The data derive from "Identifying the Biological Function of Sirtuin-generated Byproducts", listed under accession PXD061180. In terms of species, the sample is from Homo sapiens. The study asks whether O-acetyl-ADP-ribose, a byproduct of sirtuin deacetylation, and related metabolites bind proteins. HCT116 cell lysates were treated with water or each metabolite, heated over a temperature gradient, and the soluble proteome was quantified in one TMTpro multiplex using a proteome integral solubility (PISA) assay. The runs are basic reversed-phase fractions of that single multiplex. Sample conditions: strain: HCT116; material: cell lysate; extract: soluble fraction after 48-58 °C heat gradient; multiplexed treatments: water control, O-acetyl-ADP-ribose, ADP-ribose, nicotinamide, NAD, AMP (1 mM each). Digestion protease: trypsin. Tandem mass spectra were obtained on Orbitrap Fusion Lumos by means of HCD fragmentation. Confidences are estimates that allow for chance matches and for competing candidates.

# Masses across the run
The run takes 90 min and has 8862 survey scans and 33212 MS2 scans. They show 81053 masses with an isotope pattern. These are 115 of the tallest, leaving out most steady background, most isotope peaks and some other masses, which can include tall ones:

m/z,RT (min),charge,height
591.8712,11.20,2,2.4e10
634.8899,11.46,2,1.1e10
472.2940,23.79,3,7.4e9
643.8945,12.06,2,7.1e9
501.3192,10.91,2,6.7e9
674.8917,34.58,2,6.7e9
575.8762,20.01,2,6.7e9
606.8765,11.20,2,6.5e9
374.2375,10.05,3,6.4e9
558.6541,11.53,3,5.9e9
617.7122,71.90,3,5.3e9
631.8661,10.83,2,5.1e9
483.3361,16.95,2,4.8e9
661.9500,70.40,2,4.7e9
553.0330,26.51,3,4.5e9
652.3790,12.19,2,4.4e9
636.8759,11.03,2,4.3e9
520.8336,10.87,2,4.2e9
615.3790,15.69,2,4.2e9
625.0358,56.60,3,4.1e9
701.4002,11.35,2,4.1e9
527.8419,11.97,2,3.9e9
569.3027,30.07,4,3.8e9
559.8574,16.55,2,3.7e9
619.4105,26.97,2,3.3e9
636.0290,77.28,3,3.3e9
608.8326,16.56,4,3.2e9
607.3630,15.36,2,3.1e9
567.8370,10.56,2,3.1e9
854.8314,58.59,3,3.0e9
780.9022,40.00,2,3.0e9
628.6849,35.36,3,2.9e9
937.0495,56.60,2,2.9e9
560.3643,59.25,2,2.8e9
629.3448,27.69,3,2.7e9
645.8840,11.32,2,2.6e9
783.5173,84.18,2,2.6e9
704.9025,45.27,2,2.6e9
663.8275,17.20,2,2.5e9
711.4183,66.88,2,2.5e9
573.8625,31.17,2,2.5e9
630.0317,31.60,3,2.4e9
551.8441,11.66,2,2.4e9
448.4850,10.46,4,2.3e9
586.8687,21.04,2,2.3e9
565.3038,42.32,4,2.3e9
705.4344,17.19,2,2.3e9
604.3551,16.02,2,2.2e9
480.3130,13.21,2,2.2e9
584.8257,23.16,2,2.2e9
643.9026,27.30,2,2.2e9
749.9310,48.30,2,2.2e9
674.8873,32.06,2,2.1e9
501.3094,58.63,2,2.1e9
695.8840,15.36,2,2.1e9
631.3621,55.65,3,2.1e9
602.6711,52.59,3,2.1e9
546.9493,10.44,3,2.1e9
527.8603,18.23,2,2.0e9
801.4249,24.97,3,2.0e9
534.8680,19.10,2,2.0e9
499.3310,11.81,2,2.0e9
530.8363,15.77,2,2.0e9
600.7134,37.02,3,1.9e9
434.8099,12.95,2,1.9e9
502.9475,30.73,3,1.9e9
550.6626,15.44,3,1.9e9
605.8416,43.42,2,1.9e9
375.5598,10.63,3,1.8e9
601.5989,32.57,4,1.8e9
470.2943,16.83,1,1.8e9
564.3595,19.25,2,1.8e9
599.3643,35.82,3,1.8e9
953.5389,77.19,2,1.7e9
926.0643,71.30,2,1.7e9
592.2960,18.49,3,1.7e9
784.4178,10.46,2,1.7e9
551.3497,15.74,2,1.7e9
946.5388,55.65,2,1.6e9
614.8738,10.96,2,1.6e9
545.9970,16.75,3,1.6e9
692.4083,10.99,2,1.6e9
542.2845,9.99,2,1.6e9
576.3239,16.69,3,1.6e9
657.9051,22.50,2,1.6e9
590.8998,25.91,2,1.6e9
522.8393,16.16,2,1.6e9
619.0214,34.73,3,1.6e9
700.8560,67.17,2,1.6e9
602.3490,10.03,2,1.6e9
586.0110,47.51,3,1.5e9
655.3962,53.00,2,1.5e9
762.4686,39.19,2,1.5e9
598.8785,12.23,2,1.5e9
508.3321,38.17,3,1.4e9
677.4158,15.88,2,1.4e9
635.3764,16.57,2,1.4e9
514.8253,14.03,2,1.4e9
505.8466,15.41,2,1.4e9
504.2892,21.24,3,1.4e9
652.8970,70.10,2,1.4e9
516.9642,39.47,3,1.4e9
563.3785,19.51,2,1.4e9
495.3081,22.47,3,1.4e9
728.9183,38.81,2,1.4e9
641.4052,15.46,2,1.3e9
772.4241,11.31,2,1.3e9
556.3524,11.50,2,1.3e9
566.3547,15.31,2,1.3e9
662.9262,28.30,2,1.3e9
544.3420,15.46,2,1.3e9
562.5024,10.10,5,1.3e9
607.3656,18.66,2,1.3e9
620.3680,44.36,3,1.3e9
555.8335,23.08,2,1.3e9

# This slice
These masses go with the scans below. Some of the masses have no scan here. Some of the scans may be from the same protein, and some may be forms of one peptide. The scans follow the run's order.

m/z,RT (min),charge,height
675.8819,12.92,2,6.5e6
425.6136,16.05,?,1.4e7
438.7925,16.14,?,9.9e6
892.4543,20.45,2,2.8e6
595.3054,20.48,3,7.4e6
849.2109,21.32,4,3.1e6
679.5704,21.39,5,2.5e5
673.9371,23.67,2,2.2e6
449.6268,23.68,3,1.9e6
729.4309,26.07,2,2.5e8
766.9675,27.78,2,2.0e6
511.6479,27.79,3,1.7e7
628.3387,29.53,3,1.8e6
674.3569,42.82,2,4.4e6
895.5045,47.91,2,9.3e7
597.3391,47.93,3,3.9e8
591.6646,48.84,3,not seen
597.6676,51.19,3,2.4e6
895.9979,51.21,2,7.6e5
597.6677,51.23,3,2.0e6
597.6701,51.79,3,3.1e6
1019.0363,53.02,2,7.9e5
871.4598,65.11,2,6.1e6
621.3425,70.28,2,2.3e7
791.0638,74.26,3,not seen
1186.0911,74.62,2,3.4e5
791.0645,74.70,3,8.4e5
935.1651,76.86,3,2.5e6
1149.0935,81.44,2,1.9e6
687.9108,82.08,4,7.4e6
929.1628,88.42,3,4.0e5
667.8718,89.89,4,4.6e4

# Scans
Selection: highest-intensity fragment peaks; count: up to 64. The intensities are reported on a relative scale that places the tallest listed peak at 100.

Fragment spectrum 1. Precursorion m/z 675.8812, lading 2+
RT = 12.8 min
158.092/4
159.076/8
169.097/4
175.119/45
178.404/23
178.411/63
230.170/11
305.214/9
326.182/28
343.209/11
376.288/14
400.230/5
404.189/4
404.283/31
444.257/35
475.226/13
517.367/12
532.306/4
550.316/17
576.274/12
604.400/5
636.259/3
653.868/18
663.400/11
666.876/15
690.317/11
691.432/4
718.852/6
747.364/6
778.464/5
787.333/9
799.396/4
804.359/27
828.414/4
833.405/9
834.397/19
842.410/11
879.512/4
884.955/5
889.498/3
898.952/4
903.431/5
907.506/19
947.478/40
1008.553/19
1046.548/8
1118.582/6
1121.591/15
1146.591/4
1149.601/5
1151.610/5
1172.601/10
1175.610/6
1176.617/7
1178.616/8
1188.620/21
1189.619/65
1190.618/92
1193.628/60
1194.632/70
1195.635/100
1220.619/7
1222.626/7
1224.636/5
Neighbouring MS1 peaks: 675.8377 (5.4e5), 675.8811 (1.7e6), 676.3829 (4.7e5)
Peptide: [+304.2071]-VLSSSETPAR
ID confidence: high
From: Histone deacetylase 7 (HDAC7, Q8WUI4)
Fragment annotation: {"158.092": "y1-NH3", "175.119": "y1", "305.214": "tag ion", "326.182": "y3-NH3", "343.209": "y3", "376.288": "a1", "404.283": "b1", "444.257": "y4", "517.367": "b2", "604.400": "b3", "666.876": "prec-H2O²⁺", "691.432": "b4", "747.364": "y7", "778.464": "b5", "834.397": "y8", "879.512": "a6", "889.498": "b6-H2O", "907.506": "b6", "947.478": "y9", "1008.553": "b7"}

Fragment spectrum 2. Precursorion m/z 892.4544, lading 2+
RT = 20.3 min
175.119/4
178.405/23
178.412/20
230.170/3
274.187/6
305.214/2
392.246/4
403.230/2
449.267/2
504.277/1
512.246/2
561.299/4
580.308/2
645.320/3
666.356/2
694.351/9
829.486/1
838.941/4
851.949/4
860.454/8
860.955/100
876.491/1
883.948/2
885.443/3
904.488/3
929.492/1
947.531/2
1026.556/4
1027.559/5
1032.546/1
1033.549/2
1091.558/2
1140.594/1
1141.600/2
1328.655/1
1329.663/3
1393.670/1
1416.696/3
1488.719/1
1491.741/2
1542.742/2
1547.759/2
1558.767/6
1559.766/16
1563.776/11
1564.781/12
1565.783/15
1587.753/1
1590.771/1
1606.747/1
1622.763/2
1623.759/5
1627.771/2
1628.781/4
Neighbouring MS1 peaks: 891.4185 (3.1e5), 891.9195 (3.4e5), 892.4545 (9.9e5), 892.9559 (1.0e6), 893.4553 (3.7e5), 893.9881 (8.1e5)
Peptide: [+304.2071]-SGMNPIQTM[+15.9949]TEVR
ID confidence: fairly high
From: T-complex protein 1 subunit epsilon (CCT5, P48643)
Fragment annotation: {"175.119": "y1", "274.187": "y2", "305.214": "tag ion", "392.246": "b1", "403.230": "y3", "449.267": "b2", "504.277": "y4", "580.308": "b3", "666.356": "a4", "694.351": "b4", "860.454": "prec-CH4SO²⁺", "876.491": "a6", "883.948": "prec-NH3²⁺", "904.488": "b6", "1026.556": "y9-CH4SO", "1032.546": "b7", "1140.594": "y10-CH4SO", "1328.655": "y12-CH4SO"}

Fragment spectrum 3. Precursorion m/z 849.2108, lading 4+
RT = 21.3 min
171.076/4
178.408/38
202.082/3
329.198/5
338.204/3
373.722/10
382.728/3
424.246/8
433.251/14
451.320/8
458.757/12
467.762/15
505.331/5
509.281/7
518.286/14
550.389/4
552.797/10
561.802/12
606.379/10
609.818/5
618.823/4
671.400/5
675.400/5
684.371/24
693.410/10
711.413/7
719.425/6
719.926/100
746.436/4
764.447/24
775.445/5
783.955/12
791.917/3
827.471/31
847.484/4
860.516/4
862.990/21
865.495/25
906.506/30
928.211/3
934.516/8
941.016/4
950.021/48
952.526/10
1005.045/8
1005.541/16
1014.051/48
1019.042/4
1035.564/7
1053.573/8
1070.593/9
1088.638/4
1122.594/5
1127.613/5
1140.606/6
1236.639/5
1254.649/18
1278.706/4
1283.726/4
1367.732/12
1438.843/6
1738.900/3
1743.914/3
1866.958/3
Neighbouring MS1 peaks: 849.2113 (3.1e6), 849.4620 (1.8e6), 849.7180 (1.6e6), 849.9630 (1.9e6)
Peptide: [+304.2071]-SLTSATSTSNIQSSASQPPRPQQGQVK[+304.2071]
ID confidence: high
From: Nucleosome-remodeling factor subunit BPTF (BPTF, Q12830)
Fragment annotation: {"202.082": "internal SN", "451.320": "y1", "505.331": "b2", "550.389": "y2", "606.379": "b3", "671.400": "y9²⁺", "675.400": "b4-H2O", "693.410": "b4", "711.413": "y10-NH3²⁺", "719.926": "y10²⁺", "746.436": "b5-H2O", "764.447": "b5", "775.445": "y11-NH3²⁺", "783.955": "y11²⁺", "827.471": "y12²⁺", "847.484": "b6-H2O", "862.990": "y13²⁺", "865.495": "b6", "906.506": "y14²⁺", "934.516": "b7-H2O", "941.016": "y15-H2O²⁺", "950.021": "y15²⁺", "952.526": "b7", "1005.045": "y16-H2O²⁺", "1005.541": "y16-NH3²⁺", "1014.051": "y16²⁺", "1035.564": "b8-H2O", "1053.573": "b8", "1070.593": "y17²⁺", "1088.638": "y7", "1122.594": "b9-H2O", "1127.613": "y18²⁺", "1140.606": "b9", "1236.639": "b10-H2O", "1254.649": "b10", "1367.732": "b11", "1438.843": "y10"}

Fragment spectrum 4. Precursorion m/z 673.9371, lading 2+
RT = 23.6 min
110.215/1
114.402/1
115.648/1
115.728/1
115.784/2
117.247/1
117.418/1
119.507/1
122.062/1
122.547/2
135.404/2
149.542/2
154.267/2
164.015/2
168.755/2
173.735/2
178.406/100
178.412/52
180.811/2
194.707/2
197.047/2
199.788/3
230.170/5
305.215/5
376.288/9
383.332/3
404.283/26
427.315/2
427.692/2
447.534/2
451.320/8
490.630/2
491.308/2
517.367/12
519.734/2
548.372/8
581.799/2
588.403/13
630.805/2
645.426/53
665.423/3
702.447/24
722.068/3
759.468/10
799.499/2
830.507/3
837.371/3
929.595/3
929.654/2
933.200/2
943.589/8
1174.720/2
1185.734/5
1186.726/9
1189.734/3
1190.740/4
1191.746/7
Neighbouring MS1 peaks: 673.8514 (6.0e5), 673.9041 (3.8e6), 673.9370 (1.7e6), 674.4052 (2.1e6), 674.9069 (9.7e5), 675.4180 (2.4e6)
Peptide: [+304.2071]-VIANPPK[+304.2071]
ID confidence: high
From: Adiponectin receptor protein 1 (ADIPOR1, Q96A54)
Fragment annotation: {"305.215": "tag ion", "376.288": "a1", "404.283": "b1", "451.320": "y1", "517.367": "b2", "548.372": "y2", "588.403": "b3", "645.426": "y3", "665.423": "prec-NH3²⁺", "702.447": "b4", "759.468": "y4", "799.499": "b5", "830.507": "y5", "943.589": "y6"}

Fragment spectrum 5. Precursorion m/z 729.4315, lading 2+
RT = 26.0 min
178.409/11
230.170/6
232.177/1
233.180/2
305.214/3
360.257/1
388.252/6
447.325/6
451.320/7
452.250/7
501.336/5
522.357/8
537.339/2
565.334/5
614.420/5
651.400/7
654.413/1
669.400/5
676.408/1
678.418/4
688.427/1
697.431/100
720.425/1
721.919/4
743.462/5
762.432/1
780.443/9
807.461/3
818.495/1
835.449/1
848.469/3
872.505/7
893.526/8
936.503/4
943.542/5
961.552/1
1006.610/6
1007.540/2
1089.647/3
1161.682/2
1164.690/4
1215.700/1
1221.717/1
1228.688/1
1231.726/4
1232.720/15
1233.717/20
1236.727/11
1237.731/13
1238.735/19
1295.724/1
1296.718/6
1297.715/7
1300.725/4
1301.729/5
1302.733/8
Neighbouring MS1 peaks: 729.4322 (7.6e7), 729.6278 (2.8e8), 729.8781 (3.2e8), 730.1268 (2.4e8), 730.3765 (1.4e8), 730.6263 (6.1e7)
Peptide: [+304.2071]-M[+15.9949]IIEEAK[+304.2071]
ID confidence: medium
Runners-up: [+304.2071]-M[+15.9949]LLEEAK[+304.2071] (very low)
The I/L forms fit the peaks equally well.
From: T-complex protein 1 subunit epsilon (CCT5, P48643) (or a close relative)
Fragment annotation (top candidate): {"305.214": "tag ion", "451.320": "y1", "452.250": "b1", "501.336": "b2-CH4SO", "522.357": "y2", "537.339": "a2", "565.334": "b2", "614.420": "b3-CH4SO", "651.400": "y3", "678.418": "b3", "697.431": "prec-CH4SO²⁺", "720.425": "prec-H2O²⁺", "743.462": "b4-CH4SO", "762.432": "y4-H2O", "780.443": "y4", "807.461": "b4", "872.505": "b5-CH4SO", "893.526": "y5", "936.503": "b5", "943.542": "b6-CH4SO", "1006.610": "y6", "1007.540": "b6"}

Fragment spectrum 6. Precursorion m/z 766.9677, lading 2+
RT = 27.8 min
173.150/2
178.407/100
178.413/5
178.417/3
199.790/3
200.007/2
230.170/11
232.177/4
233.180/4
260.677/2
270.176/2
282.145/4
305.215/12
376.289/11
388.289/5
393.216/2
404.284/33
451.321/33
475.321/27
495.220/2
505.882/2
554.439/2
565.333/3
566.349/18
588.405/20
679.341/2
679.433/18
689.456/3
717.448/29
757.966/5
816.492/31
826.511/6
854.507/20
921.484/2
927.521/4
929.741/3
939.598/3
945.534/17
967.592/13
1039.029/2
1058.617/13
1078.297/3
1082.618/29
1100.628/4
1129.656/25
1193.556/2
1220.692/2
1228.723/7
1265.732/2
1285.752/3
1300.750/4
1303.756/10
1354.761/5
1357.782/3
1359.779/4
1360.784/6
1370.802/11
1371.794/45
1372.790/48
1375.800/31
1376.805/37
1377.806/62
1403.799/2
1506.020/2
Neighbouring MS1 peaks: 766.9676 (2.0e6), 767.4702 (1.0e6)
Peptide: [+304.2071]-VAIEHLDK[+304.2071]
ID confidence: high
From: T-complex protein 1 subunit epsilon (CCT5, P48643)
Fragment annotation: {"305.215": "tag ion", "376.289": "a1", "404.284": "b1", "451.321": "y1", "475.321": "b2", "495.220": "internal EHLD", "565.333": "y7²⁺", "566.349": "y2", "588.405": "b3", "679.433": "y3", "689.456": "a4", "717.448": "b4", "757.966": "prec-H2O²⁺", "816.492": "y4", "826.511": "a5", "854.507": "b5", "927.521": "y5-H2O", "939.598": "a6", "945.534": "y5", "967.592": "b6", "1058.617": "y6", "1082.618": "b7", "1129.656": "y7"}

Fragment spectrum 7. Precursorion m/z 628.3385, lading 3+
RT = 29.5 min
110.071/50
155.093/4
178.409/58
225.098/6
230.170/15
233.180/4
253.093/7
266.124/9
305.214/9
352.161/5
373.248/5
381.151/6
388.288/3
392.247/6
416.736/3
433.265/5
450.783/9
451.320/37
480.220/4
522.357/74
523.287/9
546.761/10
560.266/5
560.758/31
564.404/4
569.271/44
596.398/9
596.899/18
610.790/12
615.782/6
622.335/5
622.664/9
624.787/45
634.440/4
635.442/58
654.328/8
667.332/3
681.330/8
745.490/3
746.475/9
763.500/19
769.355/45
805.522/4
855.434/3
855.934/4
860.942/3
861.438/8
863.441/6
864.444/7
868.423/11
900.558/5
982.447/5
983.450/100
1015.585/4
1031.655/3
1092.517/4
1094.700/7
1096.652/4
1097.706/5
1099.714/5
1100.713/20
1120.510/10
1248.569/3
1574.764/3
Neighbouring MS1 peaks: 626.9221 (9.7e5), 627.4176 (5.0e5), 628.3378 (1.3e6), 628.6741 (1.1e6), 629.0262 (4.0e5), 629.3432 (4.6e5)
Peptide: [+304.2071]-SMMDVDHQIAK[+304.2071]
ID confidence: high
From: T-complex protein 1 subunit epsilon (CCT5, P48643)
Fragment annotation: {"110.071": "imm(H)", "225.098": "internal DH-CO", "253.093": "internal DH", "266.124": "internal HQ", "305.214": "tag ion", "352.161": "internal VDH", "381.151": "internal DHQ", "392.247": "b1", "450.783": "y5²⁺", "451.320": "y1", "480.220": "internal VDHQ", "522.357": "y2", "523.287": "b2", "560.758": "b7²⁺", "615.782": "b8-H2O²⁺", "622.335": "prec-H2O³⁺", "622.664": "prec-NH3³⁺", "624.787": "b8²⁺", "635.442": "y3", "654.328": "b3", "681.330": "b9²⁺", "745.490": "y4-H2O", "746.475": "y4-NH3", "763.500": "y4", "769.355": "b4", "868.423": "b5", "900.558": "y5", "983.450": "b6", "1015.585": "y6", "1092.517": "a7", "1096.652": "y7-H2O", "1120.510": "b7", "1248.569": "b8"}

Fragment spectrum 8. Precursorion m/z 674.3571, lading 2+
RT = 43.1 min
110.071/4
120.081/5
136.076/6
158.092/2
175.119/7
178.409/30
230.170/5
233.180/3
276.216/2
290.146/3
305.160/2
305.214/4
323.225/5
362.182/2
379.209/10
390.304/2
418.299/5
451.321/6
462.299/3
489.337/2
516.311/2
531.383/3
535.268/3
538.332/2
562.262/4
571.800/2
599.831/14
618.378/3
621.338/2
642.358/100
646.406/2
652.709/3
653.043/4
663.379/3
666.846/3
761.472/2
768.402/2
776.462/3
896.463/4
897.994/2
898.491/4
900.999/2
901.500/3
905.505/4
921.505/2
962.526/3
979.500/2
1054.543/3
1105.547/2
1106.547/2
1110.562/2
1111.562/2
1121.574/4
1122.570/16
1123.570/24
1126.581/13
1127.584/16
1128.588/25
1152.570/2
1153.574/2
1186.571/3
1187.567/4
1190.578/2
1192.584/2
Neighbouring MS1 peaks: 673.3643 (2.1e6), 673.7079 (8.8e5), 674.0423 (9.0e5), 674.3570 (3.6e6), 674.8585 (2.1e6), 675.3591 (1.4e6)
Peptide: [+304.2071]-M[+15.9949]QFLEGFR
ID confidence: fairly high
From: E3 ubiquitin-protein ligase UBR1 (UBR1, Q8IWV7)
Fragment annotation: {"120.081": "imm(F)", "158.092": "y1-NH3", "175.119": "y1", "305.160": "y2-NH3", "305.214": "tag ion", "362.182": "y3-NH3", "379.209": "y3", "516.311": "b2-CH4SO", "621.338": "y5", "642.358": "prec-CH4SO²⁺", "663.379": "b3-CH4SO", "768.402": "y6", "776.462": "b4-CH4SO", "896.463": "y7", "905.505": "b5-CH4SO", "962.526": "b6-CH4SO"}

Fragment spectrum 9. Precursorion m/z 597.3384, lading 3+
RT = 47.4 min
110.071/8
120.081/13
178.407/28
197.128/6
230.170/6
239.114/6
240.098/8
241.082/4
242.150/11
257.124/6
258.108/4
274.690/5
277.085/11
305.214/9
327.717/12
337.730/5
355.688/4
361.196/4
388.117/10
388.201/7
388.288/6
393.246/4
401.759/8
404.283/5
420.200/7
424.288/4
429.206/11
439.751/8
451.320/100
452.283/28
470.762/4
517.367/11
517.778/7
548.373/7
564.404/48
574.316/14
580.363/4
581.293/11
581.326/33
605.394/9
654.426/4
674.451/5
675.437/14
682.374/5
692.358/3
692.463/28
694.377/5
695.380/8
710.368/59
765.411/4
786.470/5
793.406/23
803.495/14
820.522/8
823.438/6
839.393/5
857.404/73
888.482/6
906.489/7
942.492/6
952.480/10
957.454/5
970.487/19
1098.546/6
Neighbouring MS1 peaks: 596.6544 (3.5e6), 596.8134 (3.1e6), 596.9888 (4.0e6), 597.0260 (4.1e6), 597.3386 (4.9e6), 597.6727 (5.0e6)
Peptide: [+304.2071]-FEEM[+15.9949]IQQIK[+304.2071]
ID confidence: high
From: T-complex protein 1 subunit epsilon (CCT5, P48643)
Fragment annotation: {"120.081": "imm(F)", "242.150": "internal IQ", "257.124": "internal QQ", "277.085": "internal EM[+15.9949]", "305.214": "tag ion", "424.288": "a1", "451.320": "y1", "452.283": "b1", "564.404": "y2", "581.326": "b2", "674.451": "y3-H2O", "675.437": "y3-NH3", "682.374": "a3", "692.358": "b3-H2O", "692.463": "y3", "710.368": "b3", "793.406": "b4-CH4SO", "803.495": "y4-NH3", "820.522": "y4", "839.393": "b4-H2O", "857.404": "b4", "906.489": "b5-CH4SO", "942.492": "a5", "952.480": "b5-H2O", "970.487": "b5", "1098.546": "b6"}

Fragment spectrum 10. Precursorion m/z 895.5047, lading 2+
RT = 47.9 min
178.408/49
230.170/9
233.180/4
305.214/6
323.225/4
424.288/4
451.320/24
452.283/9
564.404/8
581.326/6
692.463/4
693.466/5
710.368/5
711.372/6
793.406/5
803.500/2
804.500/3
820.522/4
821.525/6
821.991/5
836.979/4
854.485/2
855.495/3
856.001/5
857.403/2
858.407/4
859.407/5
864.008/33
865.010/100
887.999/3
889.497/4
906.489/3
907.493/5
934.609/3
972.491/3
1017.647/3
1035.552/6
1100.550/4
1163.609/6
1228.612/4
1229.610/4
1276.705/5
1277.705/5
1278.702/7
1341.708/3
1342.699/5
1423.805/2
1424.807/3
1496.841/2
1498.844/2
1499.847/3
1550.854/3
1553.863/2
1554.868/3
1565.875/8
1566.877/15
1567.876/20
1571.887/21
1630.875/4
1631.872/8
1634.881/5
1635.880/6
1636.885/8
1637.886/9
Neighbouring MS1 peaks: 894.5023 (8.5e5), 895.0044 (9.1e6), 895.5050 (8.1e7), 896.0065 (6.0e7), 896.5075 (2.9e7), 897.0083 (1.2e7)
Same neutral mass as scan 9, in a different charge state. Recurring here: scan 9's b1, b2, b3, b4, y1, y2, y3 and y4.
Peptide: [+304.2071]-FEEM[+15.9949]IQQIK[+304.2071]
ID confidence: fairly high
From: T-complex protein 1 subunit epsilon (CCT5, P48643)
Fragment annotation: {"305.214": "tag ion", "424.288": "a1", "451.320": "y1", "452.283": "b1", "564.404": "y2", "581.326": "b2", "692.463": "y3", "710.368": "b3", "793.406": "b4-CH4SO", "803.500": "y4-NH3", "820.522": "y4", "857.403": "b4", "906.489": "b5-CH4SO"}

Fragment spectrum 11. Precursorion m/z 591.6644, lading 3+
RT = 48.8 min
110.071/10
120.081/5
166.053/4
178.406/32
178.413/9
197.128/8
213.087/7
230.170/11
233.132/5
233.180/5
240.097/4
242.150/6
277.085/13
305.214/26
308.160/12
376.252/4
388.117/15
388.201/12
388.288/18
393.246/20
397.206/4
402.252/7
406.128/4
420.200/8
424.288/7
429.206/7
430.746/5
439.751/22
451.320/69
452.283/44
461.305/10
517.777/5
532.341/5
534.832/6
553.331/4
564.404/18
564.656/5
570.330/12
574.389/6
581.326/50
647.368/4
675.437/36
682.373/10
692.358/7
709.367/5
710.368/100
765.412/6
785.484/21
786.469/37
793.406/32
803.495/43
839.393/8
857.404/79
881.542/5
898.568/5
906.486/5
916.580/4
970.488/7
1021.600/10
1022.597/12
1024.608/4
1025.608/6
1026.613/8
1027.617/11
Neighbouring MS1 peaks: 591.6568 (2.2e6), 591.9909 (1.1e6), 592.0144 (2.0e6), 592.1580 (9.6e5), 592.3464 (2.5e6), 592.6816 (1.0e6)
Compared with scan 9, the neutral mass is about 17.02 Da lighter. Shared peaks include that scan's b1, b2, b3, b4, b5, y1 and y2. Shifted by that mass: scan 9's y3 to 675.437, y4 to 803.495.
Peptide: [+304.2071]-FEEM[+15.9949]IQQ[-17.0265]IK[+304.2071]
ID confidence: low
Runners-up: [+304.2071]-FEEM[+15.9949]IQ[-17.0265]QIK[+304.2071] (very low)
Same sequence; the site is what is uncertain.
From: T-complex protein 1 subunit epsilon (CCT5, P48643), if the peptide is right
Fragment annotation (top candidate): {"120.081": "imm(F)", "240.097": "internal QQ[-17.0265]", "242.150": "internal IQ", "277.085": "internal EM[+15.9949]", "305.214": "tag ion", "388.117": "internal EEM[+15.9949]-H2O", "402.252": "y4²⁺", "406.128": "internal EEM[+15.9949]", "424.288": "a1", "451.320": "y1", "452.283": "b1", "553.331": "a2", "564.404": "y2", "570.330": "prec-CH4SO³⁺", "581.326": "b2", "675.437": "y3", "682.373": "a3", "692.358": "b3-H2O", "710.368": "b3", "785.484": "y4-H2O", "786.469": "y4-NH3", "793.406": "b4-CH4SO", "803.495": "y4", "839.393": "b4-H2O", "857.404": "b4", "906.486": "b5-CH4SO", "916.580": "y5", "970.488": "b5"}

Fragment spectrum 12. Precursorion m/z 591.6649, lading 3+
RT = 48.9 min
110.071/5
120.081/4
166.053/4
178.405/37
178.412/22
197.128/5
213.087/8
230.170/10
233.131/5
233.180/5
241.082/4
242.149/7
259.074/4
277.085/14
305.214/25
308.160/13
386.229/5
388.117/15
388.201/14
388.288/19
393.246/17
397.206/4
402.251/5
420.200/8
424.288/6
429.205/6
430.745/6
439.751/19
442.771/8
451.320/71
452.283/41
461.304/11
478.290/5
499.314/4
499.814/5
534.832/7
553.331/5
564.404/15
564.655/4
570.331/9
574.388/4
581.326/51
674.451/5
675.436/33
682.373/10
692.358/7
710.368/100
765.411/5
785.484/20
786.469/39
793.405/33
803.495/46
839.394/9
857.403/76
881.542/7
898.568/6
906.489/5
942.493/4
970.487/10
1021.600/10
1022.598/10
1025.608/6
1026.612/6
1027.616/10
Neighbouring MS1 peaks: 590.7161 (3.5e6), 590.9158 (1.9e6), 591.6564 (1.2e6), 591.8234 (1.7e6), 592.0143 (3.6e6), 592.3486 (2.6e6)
Against scan 9, the neutral mass is about 17.02 Da lighter. Recurring here: that scan's b1, b2, b3, b4, b5, y1 and y2. Shifted by that mass: that scan's y4 to 803.495.
Peptide: [+304.2071]-FEEM[+15.9949]IQ[-17.0265]QIK[+304.2071]
ID confidence: medium
Runners-up: [+304.2071]-FEEM[+15.9949]IQQ[-17.0265]IK[+304.2071] (very low)
Same sequence; the site is what is uncertain.
From: T-complex protein 1 subunit epsilon (CCT5, P48643), if the peptide is right
Fragment annotation (top candidate): {"120.081": "imm(F)", "242.149": "internal QI", "259.074": "internal EM[+15.9949]-H2O", "277.085": "internal EM[+15.9949]", "305.214": "tag ion", "402.251": "y4²⁺", "424.288": "a1", "451.320": "y1", "452.283": "b1", "553.331": "a2", "564.404": "y2", "570.331": "prec-CH4SO³⁺", "581.326": "b2", "674.451": "y3-H2O", "675.436": "y3-NH3", "682.373": "a3", "692.358": "b3-H2O", "710.368": "b3", "785.484": "y4-H2O", "786.469": "y4-NH3", "793.405": "b4-CH4SO", "803.495": "y4", "839.394": "b4-H2O", "857.403": "b4", "906.489": "b5-CH4SO", "942.493": "a5", "970.487": "b5"}

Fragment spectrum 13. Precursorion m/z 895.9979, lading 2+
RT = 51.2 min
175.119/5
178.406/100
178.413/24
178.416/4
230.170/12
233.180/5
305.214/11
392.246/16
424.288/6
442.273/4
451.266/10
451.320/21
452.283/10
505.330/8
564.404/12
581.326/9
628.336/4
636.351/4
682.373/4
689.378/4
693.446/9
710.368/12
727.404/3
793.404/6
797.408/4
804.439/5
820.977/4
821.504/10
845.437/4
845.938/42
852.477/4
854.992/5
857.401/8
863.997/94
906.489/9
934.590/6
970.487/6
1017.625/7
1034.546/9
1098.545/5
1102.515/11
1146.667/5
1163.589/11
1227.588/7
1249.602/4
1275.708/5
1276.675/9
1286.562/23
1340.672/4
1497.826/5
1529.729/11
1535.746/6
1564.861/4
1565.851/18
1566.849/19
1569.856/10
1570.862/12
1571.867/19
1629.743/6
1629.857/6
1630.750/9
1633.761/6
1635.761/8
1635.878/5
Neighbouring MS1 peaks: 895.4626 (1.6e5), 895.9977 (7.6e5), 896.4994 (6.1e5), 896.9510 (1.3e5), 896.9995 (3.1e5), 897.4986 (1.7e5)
Relative to scan 10, this peptide measures about 0.99 Da heavier. The peaks in common include that scan's b1, b2, b3, b4, y1 and y2. Moved by the same mass: scan 10's y3 to 693.446, y4 to 821.504.
Peptide: [+304.2071]-FEEM[+15.9949]IQQ[+0.9840]IK[+304.2071]
ID confidence: high
From: T-complex protein 1 subunit epsilon (CCT5, P48643)
Fragment annotation: {"305.214": "tag ion", "424.288": "a1", "451.320": "y1", "452.283": "b1", "564.404": "y2", "581.326": "b2", "682.373": "a3", "693.446": "y3", "710.368": "b3", "793.404": "b4-CH4SO", "821.504": "y4", "857.401": "b4", "863.997": "prec-CH4SO²⁺", "906.489": "b5-CH4SO", "934.590": "y5", "970.487": "b5", "1017.625": "y6-CH4SO", "1034.546": "b6-CH4SO", "1098.545": "b6", "1146.667": "y7-CH4SO", "1163.589": "b7-CH4SO", "1227.588": "b7", "1275.708": "y8-CH4SO", "1276.675": "b8-CH4SO", "1340.672": "b8"}

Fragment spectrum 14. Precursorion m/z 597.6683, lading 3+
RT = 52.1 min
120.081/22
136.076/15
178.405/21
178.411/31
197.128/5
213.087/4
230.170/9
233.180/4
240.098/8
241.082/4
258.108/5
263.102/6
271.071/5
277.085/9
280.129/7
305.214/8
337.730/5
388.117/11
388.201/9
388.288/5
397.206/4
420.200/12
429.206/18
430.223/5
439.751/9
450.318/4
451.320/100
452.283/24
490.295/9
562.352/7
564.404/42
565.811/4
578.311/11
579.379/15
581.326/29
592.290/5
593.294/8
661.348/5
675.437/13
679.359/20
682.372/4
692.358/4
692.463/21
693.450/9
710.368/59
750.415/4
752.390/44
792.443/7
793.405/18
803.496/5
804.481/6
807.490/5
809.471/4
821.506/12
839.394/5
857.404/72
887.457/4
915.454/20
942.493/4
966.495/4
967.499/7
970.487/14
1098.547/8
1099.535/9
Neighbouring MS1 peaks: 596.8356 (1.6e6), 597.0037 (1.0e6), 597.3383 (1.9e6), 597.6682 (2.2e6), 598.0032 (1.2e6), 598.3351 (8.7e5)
Same neutral mass as scan 13, at another charge. A modification may sit on another residue here, which would move the fragments between the two sites. The peaks in common include scan 13's b1, b2, b3, b4, b5, y1, y2 and y4.
Peptide: [+304.2071]-FEEM[+15.9949]IQ[+0.9840]QIK[+304.2071]
ID confidence: low
Runners-up: [+304.2071]-FEEM[+15.9949]IQQ[+0.9840]IK[+304.2071] (low)
Same sequence; the site is what is uncertain.
From: T-complex protein 1 subunit epsilon (CCT5, P48643)
Fragment annotation (top candidate): {"120.081": "imm(F)", "258.108": "internal Q[+0.9840]Q", "277.085": "internal EM[+15.9949]", "305.214": "tag ion", "451.320": "y1", "452.283": "b1", "564.404": "y2", "581.326": "b2", "661.348": "y8-H2O²⁺", "675.437": "y3-NH3", "682.372": "a3", "692.358": "b3-H2O", "692.463": "y3", "710.368": "b3", "793.405": "b4-CH4SO", "803.496": "y4-H2O", "804.481": "y4-NH3", "821.506": "y4", "839.394": "b4-H2O", "857.404": "b4", "942.493": "a5", "970.487": "b5", "1099.535": "b6"}

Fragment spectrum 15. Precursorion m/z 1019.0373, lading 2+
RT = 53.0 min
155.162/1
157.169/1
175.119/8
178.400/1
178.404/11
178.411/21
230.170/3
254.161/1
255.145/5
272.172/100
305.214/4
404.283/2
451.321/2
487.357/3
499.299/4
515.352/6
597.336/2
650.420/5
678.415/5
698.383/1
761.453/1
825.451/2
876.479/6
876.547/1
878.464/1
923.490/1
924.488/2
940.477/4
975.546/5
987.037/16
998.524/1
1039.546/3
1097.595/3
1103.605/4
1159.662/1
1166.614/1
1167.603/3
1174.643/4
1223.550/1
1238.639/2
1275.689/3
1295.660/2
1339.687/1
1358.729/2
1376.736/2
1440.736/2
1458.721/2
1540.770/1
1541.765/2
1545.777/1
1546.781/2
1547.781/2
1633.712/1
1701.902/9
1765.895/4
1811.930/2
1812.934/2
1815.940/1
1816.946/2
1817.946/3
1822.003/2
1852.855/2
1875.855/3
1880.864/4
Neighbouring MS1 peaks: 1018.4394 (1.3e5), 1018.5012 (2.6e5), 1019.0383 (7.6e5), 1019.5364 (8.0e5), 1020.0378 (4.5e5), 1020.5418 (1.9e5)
Peptide: [+304.2071]-PLYM[+15.9949]DVQATTPLDPR
ID confidence: high
From: Cysteine desulfurase (NFS1, Q9Y697)
Fragment annotation: {"175.119": "y1", "254.161": "y2-H2O", "255.145": "y2-NH3", "272.172": "y2", "305.214": "tag ion", "487.357": "a2", "515.352": "b2", "597.336": "y5", "650.420": "a3", "678.415": "b3", "698.383": "y6", "761.453": "b4-CH4SO", "825.451": "b4", "876.479": "b5-CH4SO", "940.477": "b5", "975.546": "b6-CH4SO", "987.037": "prec-CH4SO²⁺", "998.524": "y9", "1039.546": "b6", "1097.595": "y10", "1103.605": "b7-CH4SO", "1167.603": "b7", "1174.643": "b8-CH4SO", "1238.639": "b8", "1275.689": "b9-CH4SO", "1295.660": "y12-CH4SO", "1339.687": "b9", "1376.736": "b10-CH4SO", "1440.736": "b10", "1458.721": "y13-CH4SO", "1701.902": "b13-CH4SO", "1765.895": "b13"}

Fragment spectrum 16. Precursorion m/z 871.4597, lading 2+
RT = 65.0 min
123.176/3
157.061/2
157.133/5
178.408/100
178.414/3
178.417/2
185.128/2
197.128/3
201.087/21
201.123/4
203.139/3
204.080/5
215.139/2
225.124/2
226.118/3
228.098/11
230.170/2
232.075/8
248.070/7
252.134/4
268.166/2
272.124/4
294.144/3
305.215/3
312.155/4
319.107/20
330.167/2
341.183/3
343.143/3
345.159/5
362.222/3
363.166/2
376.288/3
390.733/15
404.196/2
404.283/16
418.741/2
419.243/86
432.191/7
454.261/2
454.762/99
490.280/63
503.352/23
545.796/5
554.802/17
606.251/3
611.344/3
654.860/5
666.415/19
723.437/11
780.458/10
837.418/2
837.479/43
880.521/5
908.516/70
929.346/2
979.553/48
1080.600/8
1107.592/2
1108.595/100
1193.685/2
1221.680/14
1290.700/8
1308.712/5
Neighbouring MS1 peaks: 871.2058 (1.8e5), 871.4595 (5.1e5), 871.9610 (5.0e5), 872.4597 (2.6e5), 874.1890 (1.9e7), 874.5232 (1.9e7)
Peptide: [+304.2071]-VVYGGGAAEISC[+57.0215]ALA
ID confidence: high
From: T-complex protein 1 subunit epsilon (CCT5, P48643)
Fragment annotation: {"185.128": "y2-H2O", "203.139": "y2", "272.124": "internal AAE", "305.215": "tag ion", "312.155": "internal EIS-H2O", "319.107": "internal SC[+57.0215]A", "330.167": "internal EIS", "345.159": "internal C[+57.0215]AL", "376.288": "a1", "404.283": "b1", "432.191": "internal ISC[+57.0215]A", "503.352": "b2", "666.415": "b3", "723.437": "b4", "780.458": "b5", "837.479": "b6", "880.521": "a7", "908.516": "b7", "979.553": "b8", "1080.600": "a9", "1108.595": "b9", "1193.685": "a10", "1221.680": "b10", "1290.700": "b11-H2O", "1308.712": "b11"}

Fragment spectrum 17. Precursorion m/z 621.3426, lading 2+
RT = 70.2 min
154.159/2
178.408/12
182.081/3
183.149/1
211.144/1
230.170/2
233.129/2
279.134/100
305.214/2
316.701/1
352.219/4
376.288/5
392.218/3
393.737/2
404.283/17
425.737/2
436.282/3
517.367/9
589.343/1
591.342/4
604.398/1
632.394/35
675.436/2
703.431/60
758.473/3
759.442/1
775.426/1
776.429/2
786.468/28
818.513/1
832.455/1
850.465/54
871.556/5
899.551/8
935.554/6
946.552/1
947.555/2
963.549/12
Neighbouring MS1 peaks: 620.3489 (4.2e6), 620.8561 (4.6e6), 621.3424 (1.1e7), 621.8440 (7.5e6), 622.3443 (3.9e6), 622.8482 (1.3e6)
Peptide: [+304.2071]-VLDAM[+15.9949]LPY
ID confidence: high
From: Cysteine desulfurase (NFS1, Q9Y697)
Fragment annotation: {"182.081": "y1", "183.149": "internal LP-CO", "211.144": "internal LP", "279.134": "y2", "305.214": "tag ion", "376.288": "a1", "392.218": "y3", "404.283": "b1", "517.367": "b2", "589.343": "prec-CH4SO²⁺", "604.398": "a3", "632.394": "b3", "675.436": "a4", "703.431": "b4", "786.468": "b5-CH4SO", "832.455": "b5-H2O", "850.465": "b5", "899.551": "b6-CH4SO", "935.554": "a6", "963.549": "b6"}

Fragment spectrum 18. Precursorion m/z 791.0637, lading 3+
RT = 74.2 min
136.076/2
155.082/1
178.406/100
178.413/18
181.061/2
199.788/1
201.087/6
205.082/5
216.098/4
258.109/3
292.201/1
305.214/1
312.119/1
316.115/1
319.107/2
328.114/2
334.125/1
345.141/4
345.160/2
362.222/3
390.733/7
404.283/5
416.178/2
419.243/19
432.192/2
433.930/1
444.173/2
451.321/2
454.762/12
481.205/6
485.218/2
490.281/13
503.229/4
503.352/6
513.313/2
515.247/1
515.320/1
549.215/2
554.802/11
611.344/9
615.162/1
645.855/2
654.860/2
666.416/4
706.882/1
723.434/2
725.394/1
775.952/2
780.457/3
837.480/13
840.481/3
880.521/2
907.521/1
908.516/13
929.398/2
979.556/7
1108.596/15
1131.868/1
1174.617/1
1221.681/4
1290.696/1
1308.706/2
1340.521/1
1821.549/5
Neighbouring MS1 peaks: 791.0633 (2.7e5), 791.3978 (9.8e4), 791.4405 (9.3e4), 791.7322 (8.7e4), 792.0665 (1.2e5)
Against scan 16, this peptide measures about 629.26 Da heavier. The peaks in common include scan 16's b4, b5, b6, b7, b8, b9, b10 and b11.
Peptide: [+304.2071]-VVYGGGAAEISC[+57.0215]ALAVSQEAD
ID confidence: high
From: T-complex protein 1 subunit epsilon (CCT5, P48643)
Fragment annotation: {"136.076": "imm(Y)", "205.082": "y2", "305.214": "tag ion", "316.115": "y3-H2O", "319.107": "internal SC[+57.0215]A", "334.125": "y3", "345.141": "internal SQE", "345.160": "internal C[+57.0215]AL", "404.283": "b1", "416.178": "internal SQEA", "432.192": "internal ISC[+57.0215]A", "444.173": "y4-H2O", "503.352": "b2", "549.215": "y5", "666.416": "b3", "723.434": "b4", "780.457": "b5", "837.480": "b6", "880.521": "a7", "908.516": "b7", "979.556": "b8", "1108.596": "b9", "1221.681": "b10", "1290.696": "b11-H2O", "1308.706": "b11"}

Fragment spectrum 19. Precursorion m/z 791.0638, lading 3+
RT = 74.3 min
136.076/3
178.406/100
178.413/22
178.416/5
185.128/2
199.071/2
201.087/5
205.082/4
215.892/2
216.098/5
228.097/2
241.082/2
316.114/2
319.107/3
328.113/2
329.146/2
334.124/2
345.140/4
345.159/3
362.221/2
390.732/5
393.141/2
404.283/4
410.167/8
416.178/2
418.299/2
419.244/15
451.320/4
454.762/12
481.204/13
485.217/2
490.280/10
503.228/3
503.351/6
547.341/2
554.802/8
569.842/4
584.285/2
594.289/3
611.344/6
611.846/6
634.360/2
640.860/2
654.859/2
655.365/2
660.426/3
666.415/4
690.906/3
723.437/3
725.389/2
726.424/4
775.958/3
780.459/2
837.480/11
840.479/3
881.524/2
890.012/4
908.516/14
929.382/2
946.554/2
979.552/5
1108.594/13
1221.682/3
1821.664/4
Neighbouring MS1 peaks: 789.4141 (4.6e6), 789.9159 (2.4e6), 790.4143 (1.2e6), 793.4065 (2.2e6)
The same precursor as scan 18 and at about the same time. Recurring here: scan 18's b5, b6, b7, b8, b9, b10, y2 and y3.
Peptide: [+304.2071]-VVYGGGAAEISC[+57.0215]ALAVSQEAD
ID confidence: high
From: T-complex protein 1 subunit epsilon (CCT5, P48643)
Fragment annotation: {"136.076": "imm(Y)", "205.082": "y2", "316.114": "y3-H2O", "334.124": "y3", "404.283": "b1", "503.351": "b2", "666.415": "b3", "723.437": "b4", "780.459": "b5", "837.480": "b6", "908.516": "b7", "979.552": "b8", "1108.594": "b9", "1221.682": "b10"}

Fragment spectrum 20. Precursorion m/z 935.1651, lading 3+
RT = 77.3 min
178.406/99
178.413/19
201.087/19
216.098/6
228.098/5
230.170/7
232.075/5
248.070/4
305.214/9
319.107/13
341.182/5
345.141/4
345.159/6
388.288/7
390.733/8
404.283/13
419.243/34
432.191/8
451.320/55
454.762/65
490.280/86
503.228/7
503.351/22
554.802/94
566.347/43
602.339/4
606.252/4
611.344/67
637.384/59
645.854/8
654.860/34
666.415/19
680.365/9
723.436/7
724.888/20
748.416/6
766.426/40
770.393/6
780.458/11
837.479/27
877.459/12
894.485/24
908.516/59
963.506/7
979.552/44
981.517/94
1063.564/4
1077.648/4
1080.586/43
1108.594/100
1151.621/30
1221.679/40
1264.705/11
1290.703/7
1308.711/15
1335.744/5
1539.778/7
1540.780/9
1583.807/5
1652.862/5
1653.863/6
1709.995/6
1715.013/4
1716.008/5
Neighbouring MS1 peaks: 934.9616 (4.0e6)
Against scan 19, the neutral mass is about 432.30 Da heavier. The peaks in common include scan 19's b3, b4, b5, b6, b7, b8, b9 and b10. Shifted by that mass: scan 19's y2 to 637.384 (y3 here), y3 to 766.426 (y4 here).
Peptide: [+304.2071]-VVYGGGAAEISC[+57.0215]ALAVSQEADK[+304.2071]
ID confidence: high
From: T-complex protein 1 subunit epsilon (CCT5, P48643)
Fragment annotation: {"201.087": "internal AE", "216.098": "internal SQ", "232.075": "internal C[+57.0215]A", "248.070": "internal SC[+57.0215]", "305.214": "tag ion", "319.107": "internal SC[+57.0215]A", "345.141": "internal SQE", "345.159": "internal C[+57.0215]AL", "404.283": "b1", "432.191": "internal ISC[+57.0215]A", "451.320": "y1", "503.351": "b2", "566.347": "y2", "637.384": "y3", "666.415": "b3", "723.436": "b4", "748.416": "y4-H2O", "766.426": "y4", "780.458": "b5", "837.479": "b6", "877.459": "y5-NH3", "894.485": "y5", "908.516": "b7", "963.506": "y6-H2O", "979.552": "b8", "981.517": "y6", "1063.564": "y7-NH3", "1080.586": "y7", "1108.594": "b9", "1151.621": "y8", "1221.679": "b10", "1264.705": "y9", "1290.703": "b11-H2O", "1308.711": "b11", "1335.744": "y10", "1539.778": "b13", "1540.780": "b13+i", "1652.862": "b14", "1653.863": "b14+i"}

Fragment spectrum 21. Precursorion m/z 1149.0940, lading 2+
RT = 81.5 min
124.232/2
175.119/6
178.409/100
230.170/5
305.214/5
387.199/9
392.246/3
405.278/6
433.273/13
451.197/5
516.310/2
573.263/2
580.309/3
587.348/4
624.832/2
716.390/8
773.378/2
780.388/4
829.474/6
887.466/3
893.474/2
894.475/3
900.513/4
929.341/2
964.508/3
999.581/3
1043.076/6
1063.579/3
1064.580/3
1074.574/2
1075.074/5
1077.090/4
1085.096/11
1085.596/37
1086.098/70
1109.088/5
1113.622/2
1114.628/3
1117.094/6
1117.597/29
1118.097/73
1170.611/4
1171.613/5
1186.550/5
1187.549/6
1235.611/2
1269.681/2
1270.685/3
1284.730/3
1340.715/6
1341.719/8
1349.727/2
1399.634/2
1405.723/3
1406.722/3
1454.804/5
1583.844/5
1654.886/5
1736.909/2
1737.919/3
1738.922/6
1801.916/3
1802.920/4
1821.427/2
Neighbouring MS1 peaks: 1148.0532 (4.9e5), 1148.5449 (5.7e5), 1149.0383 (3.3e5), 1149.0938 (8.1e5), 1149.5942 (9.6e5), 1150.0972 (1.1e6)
Peptide: [+304.2071]-QM[+15.9949]AEIAVNAVLTVADM[+15.9949]ER
ID confidence: fairly high
From: T-complex protein 1 subunit epsilon (CCT5, P48643)
Fragment annotation: {"175.119": "y1", "305.214": "tag ion", "387.199": "y3-CH4SO", "405.278": "a1", "433.273": "b1", "451.197": "y3", "516.310": "b2-CH4SO", "573.263": "y5-CH4SO", "580.309": "b2", "587.348": "b3-CH4SO", "716.390": "b4-CH4SO", "773.378": "y7-CH4SO", "780.388": "b4", "829.474": "b5-CH4SO", "893.474": "b5", "900.513": "b6-CH4SO", "964.508": "b6", "999.581": "b7-CH4SO", "1063.579": "b7", "1064.580": "b7+i", "1113.622": "b8-CH4SO", "1114.628": "b8-CH4SO+i", "1117.094": "prec-CH4SO²⁺", "1170.611": "y11-CH4SO", "1171.613": "y11-CH4SO+i", "1269.681": "y12-CH4SO", "1270.685": "y12-CH4SO+i", "1340.715": "y13-CH4SO", "1341.719": "y13-CH4SO+i"}

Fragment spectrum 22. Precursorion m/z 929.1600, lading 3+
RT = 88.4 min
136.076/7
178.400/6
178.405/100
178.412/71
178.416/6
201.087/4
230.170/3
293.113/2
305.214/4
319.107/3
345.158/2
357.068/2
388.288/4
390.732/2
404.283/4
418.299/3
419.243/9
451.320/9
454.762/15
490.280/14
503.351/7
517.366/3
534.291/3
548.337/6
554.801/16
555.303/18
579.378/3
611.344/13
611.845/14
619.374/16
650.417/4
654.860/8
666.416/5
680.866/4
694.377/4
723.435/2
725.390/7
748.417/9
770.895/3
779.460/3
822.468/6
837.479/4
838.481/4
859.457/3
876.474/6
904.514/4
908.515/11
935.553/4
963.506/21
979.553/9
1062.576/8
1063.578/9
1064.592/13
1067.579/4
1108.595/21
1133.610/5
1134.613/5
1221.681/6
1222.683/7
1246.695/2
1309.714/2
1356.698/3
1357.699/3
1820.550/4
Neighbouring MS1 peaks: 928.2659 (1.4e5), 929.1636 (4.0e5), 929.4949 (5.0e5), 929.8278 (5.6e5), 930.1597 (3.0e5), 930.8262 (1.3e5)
Compared with scan 20, the neutral mass is about 18.02 Da lighter. Recurring here: scan 20's b3, b4, b6, b7, b8, b9, b10 and y1. Shifted by that mass: scan 20's y2 to 548.337, y3 to 619.374, y4 to 748.417, y5 to 876.474, y6 to 963.506.
Peptide: [+304.2071]-VVYGGGAAEISC[+57.0215]ALAVSQEAD[-18.0106]K[+304.2071]
ID confidence: fairly high
From: T-complex protein 1 subunit epsilon (CCT5, P48643)
Fragment annotation: {"136.076": "imm(Y)", "305.214": "tag ion", "319.107": "internal SC[+57.0215]A", "345.158": "internal C[+57.0215]AL", "404.283": "b1", "451.320": "y1", "503.351": "b2", "548.337": "y2", "619.374": "y3", "666.416": "b3", "723.435": "b4", "748.417": "y4", "837.479": "b6", "876.474": "y5", "908.515": "b7", "963.506": "y6", "979.553": "b8", "1062.576": "y7", "1063.578": "y7+i", "1108.595": "b9", "1133.610": "y8", "1134.613": "y8+i", "1221.681": "b10", "1222.683": "b10+i", "1246.695": "y9"}

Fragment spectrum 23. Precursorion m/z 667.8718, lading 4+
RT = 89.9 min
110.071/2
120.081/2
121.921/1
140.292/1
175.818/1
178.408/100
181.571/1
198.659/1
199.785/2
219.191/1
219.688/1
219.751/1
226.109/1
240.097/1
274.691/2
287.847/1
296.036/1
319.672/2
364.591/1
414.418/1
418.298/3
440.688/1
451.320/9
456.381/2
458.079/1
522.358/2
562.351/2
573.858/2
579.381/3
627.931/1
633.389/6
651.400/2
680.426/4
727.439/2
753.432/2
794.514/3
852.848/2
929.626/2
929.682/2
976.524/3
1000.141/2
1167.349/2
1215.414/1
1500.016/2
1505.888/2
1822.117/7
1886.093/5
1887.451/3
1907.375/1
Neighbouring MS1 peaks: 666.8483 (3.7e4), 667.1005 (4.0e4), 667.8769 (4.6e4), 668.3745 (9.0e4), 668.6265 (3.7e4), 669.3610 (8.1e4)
Peptide: no confident match

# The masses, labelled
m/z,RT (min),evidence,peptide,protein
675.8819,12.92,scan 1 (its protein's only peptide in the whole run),[+304.2071]-VLSSSETPAR,HDAC7 (rests on one peptide)
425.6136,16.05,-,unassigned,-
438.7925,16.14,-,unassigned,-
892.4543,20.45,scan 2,[+304.2071]-SGMNPIQTM[+15.9949]TEVR,CCT5
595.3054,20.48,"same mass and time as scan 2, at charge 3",[+304.2071]-SGMNPIQTM[+15.9949]TEVR,CCT5
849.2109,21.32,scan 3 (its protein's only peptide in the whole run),[+304.2071]-SLTSATSTSNIQSSASQPPRPQQGQVK[+304.2071],BPTF (rests on one peptide)
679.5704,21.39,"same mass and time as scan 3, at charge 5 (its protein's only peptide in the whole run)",[+304.2071]-SLTSATSTSNIQSSASQPPRPQQGQVK[+304.2071],BPTF (rests on one peptide)
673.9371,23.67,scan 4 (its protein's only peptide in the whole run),[+304.2071]-VIANPPK[+304.2071],ADIPOR1 (rests on one peptide)
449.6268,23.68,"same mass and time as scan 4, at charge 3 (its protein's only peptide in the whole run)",[+304.2071]-VIANPPK[+304.2071],ADIPOR1 (rests on one peptide)
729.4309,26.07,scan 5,[+304.2071]-M[+15.9949]IIEEAK[+304.2071] (I or L uncertain),CCT5 (or a close relative)
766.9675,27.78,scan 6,[+304.2071]-VAIEHLDK[+304.2071],CCT5
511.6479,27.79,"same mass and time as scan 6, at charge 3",[+304.2071]-VAIEHLDK[+304.2071],CCT5
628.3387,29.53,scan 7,[+304.2071]-SMMDVDHQIAK[+304.2071],CCT5
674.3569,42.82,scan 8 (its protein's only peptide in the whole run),[+304.2071]-M[+15.9949]QFLEGFR,UBR1 (rests on one peptide)
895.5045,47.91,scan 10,[+304.2071]-FEEM[+15.9949]IQQIK[+304.2071],CCT5
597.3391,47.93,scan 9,[+304.2071]-FEEM[+15.9949]IQQIK[+304.2071],CCT5
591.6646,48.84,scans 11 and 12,[+304.2071]-FEEM[+15.9949]IQ[-17.0265]QIK[+304.2071] (uncertain),"CCT5, if the peptide is right"
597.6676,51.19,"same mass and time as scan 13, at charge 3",[+304.2071]-FEEM[+15.9949]IQQ[+0.9840]IK[+304.2071],CCT5
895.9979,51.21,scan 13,[+304.2071]-FEEM[+15.9949]IQQ[+0.9840]IK[+304.2071],CCT5
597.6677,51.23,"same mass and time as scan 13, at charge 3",[+304.2071]-FEEM[+15.9949]IQQ[+0.9840]IK[+304.2071],CCT5
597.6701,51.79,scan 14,[+304.2071]-FEEM[+15.9949]IQ[+0.9840]QIK[+304.2071] (site uncertain),CCT5
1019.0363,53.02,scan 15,[+304.2071]-PLYM[+15.9949]DVQATTPLDPR,NFS1
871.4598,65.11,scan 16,[+304.2071]-VVYGGGAAEISC[+57.0215]ALA,CCT5
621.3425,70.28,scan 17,[+304.2071]-VLDAM[+15.9949]LPY,NFS1
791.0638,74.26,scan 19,[+304.2071]-VVYGGGAAEISC[+57.0215]ALAVSQEAD,CCT5
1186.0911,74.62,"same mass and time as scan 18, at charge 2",[+304.2071]-VVYGGGAAEISC[+57.0215]ALAVSQEAD,CCT5
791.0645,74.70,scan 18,[+304.2071]-VVYGGGAAEISC[+57.0215]ALAVSQEAD,CCT5
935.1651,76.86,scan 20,[+304.2071]-VVYGGGAAEISC[+57.0215]ALAVSQEADK[+304.2071],CCT5
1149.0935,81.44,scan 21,[+304.2071]-QM[+15.9949]AEIAVNAVLTVADM[+15.9949]ER,CCT5
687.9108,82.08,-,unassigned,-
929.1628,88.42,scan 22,[+304.2071]-VVYGGGAAEISC[+57.0215]ALAVSQEAD[-18.0106]K[+304.2071],CCT5
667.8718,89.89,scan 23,unassigned,-

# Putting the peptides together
- Scans 2, 5, 6, 7, 9, 10, 13, 14, 16, 18, 19, 20, 21 and 22: 9 peptides of T-complex protein 1 subunit epsilon (CCT5, P48643). These scans cover residues 79-89, 143-150, 184-201, 285-293, 393-399, 418-439 and 466-478 of its 541 residues. 1 of the peptides could also come from a close relative. Scans 11 and 12 may belong here too.
- Scans 15 and 17: 2 peptides of Cysteine desulfurase (NFS1, Q9Y697). These scans cover residues 58-80 of its 457 residues.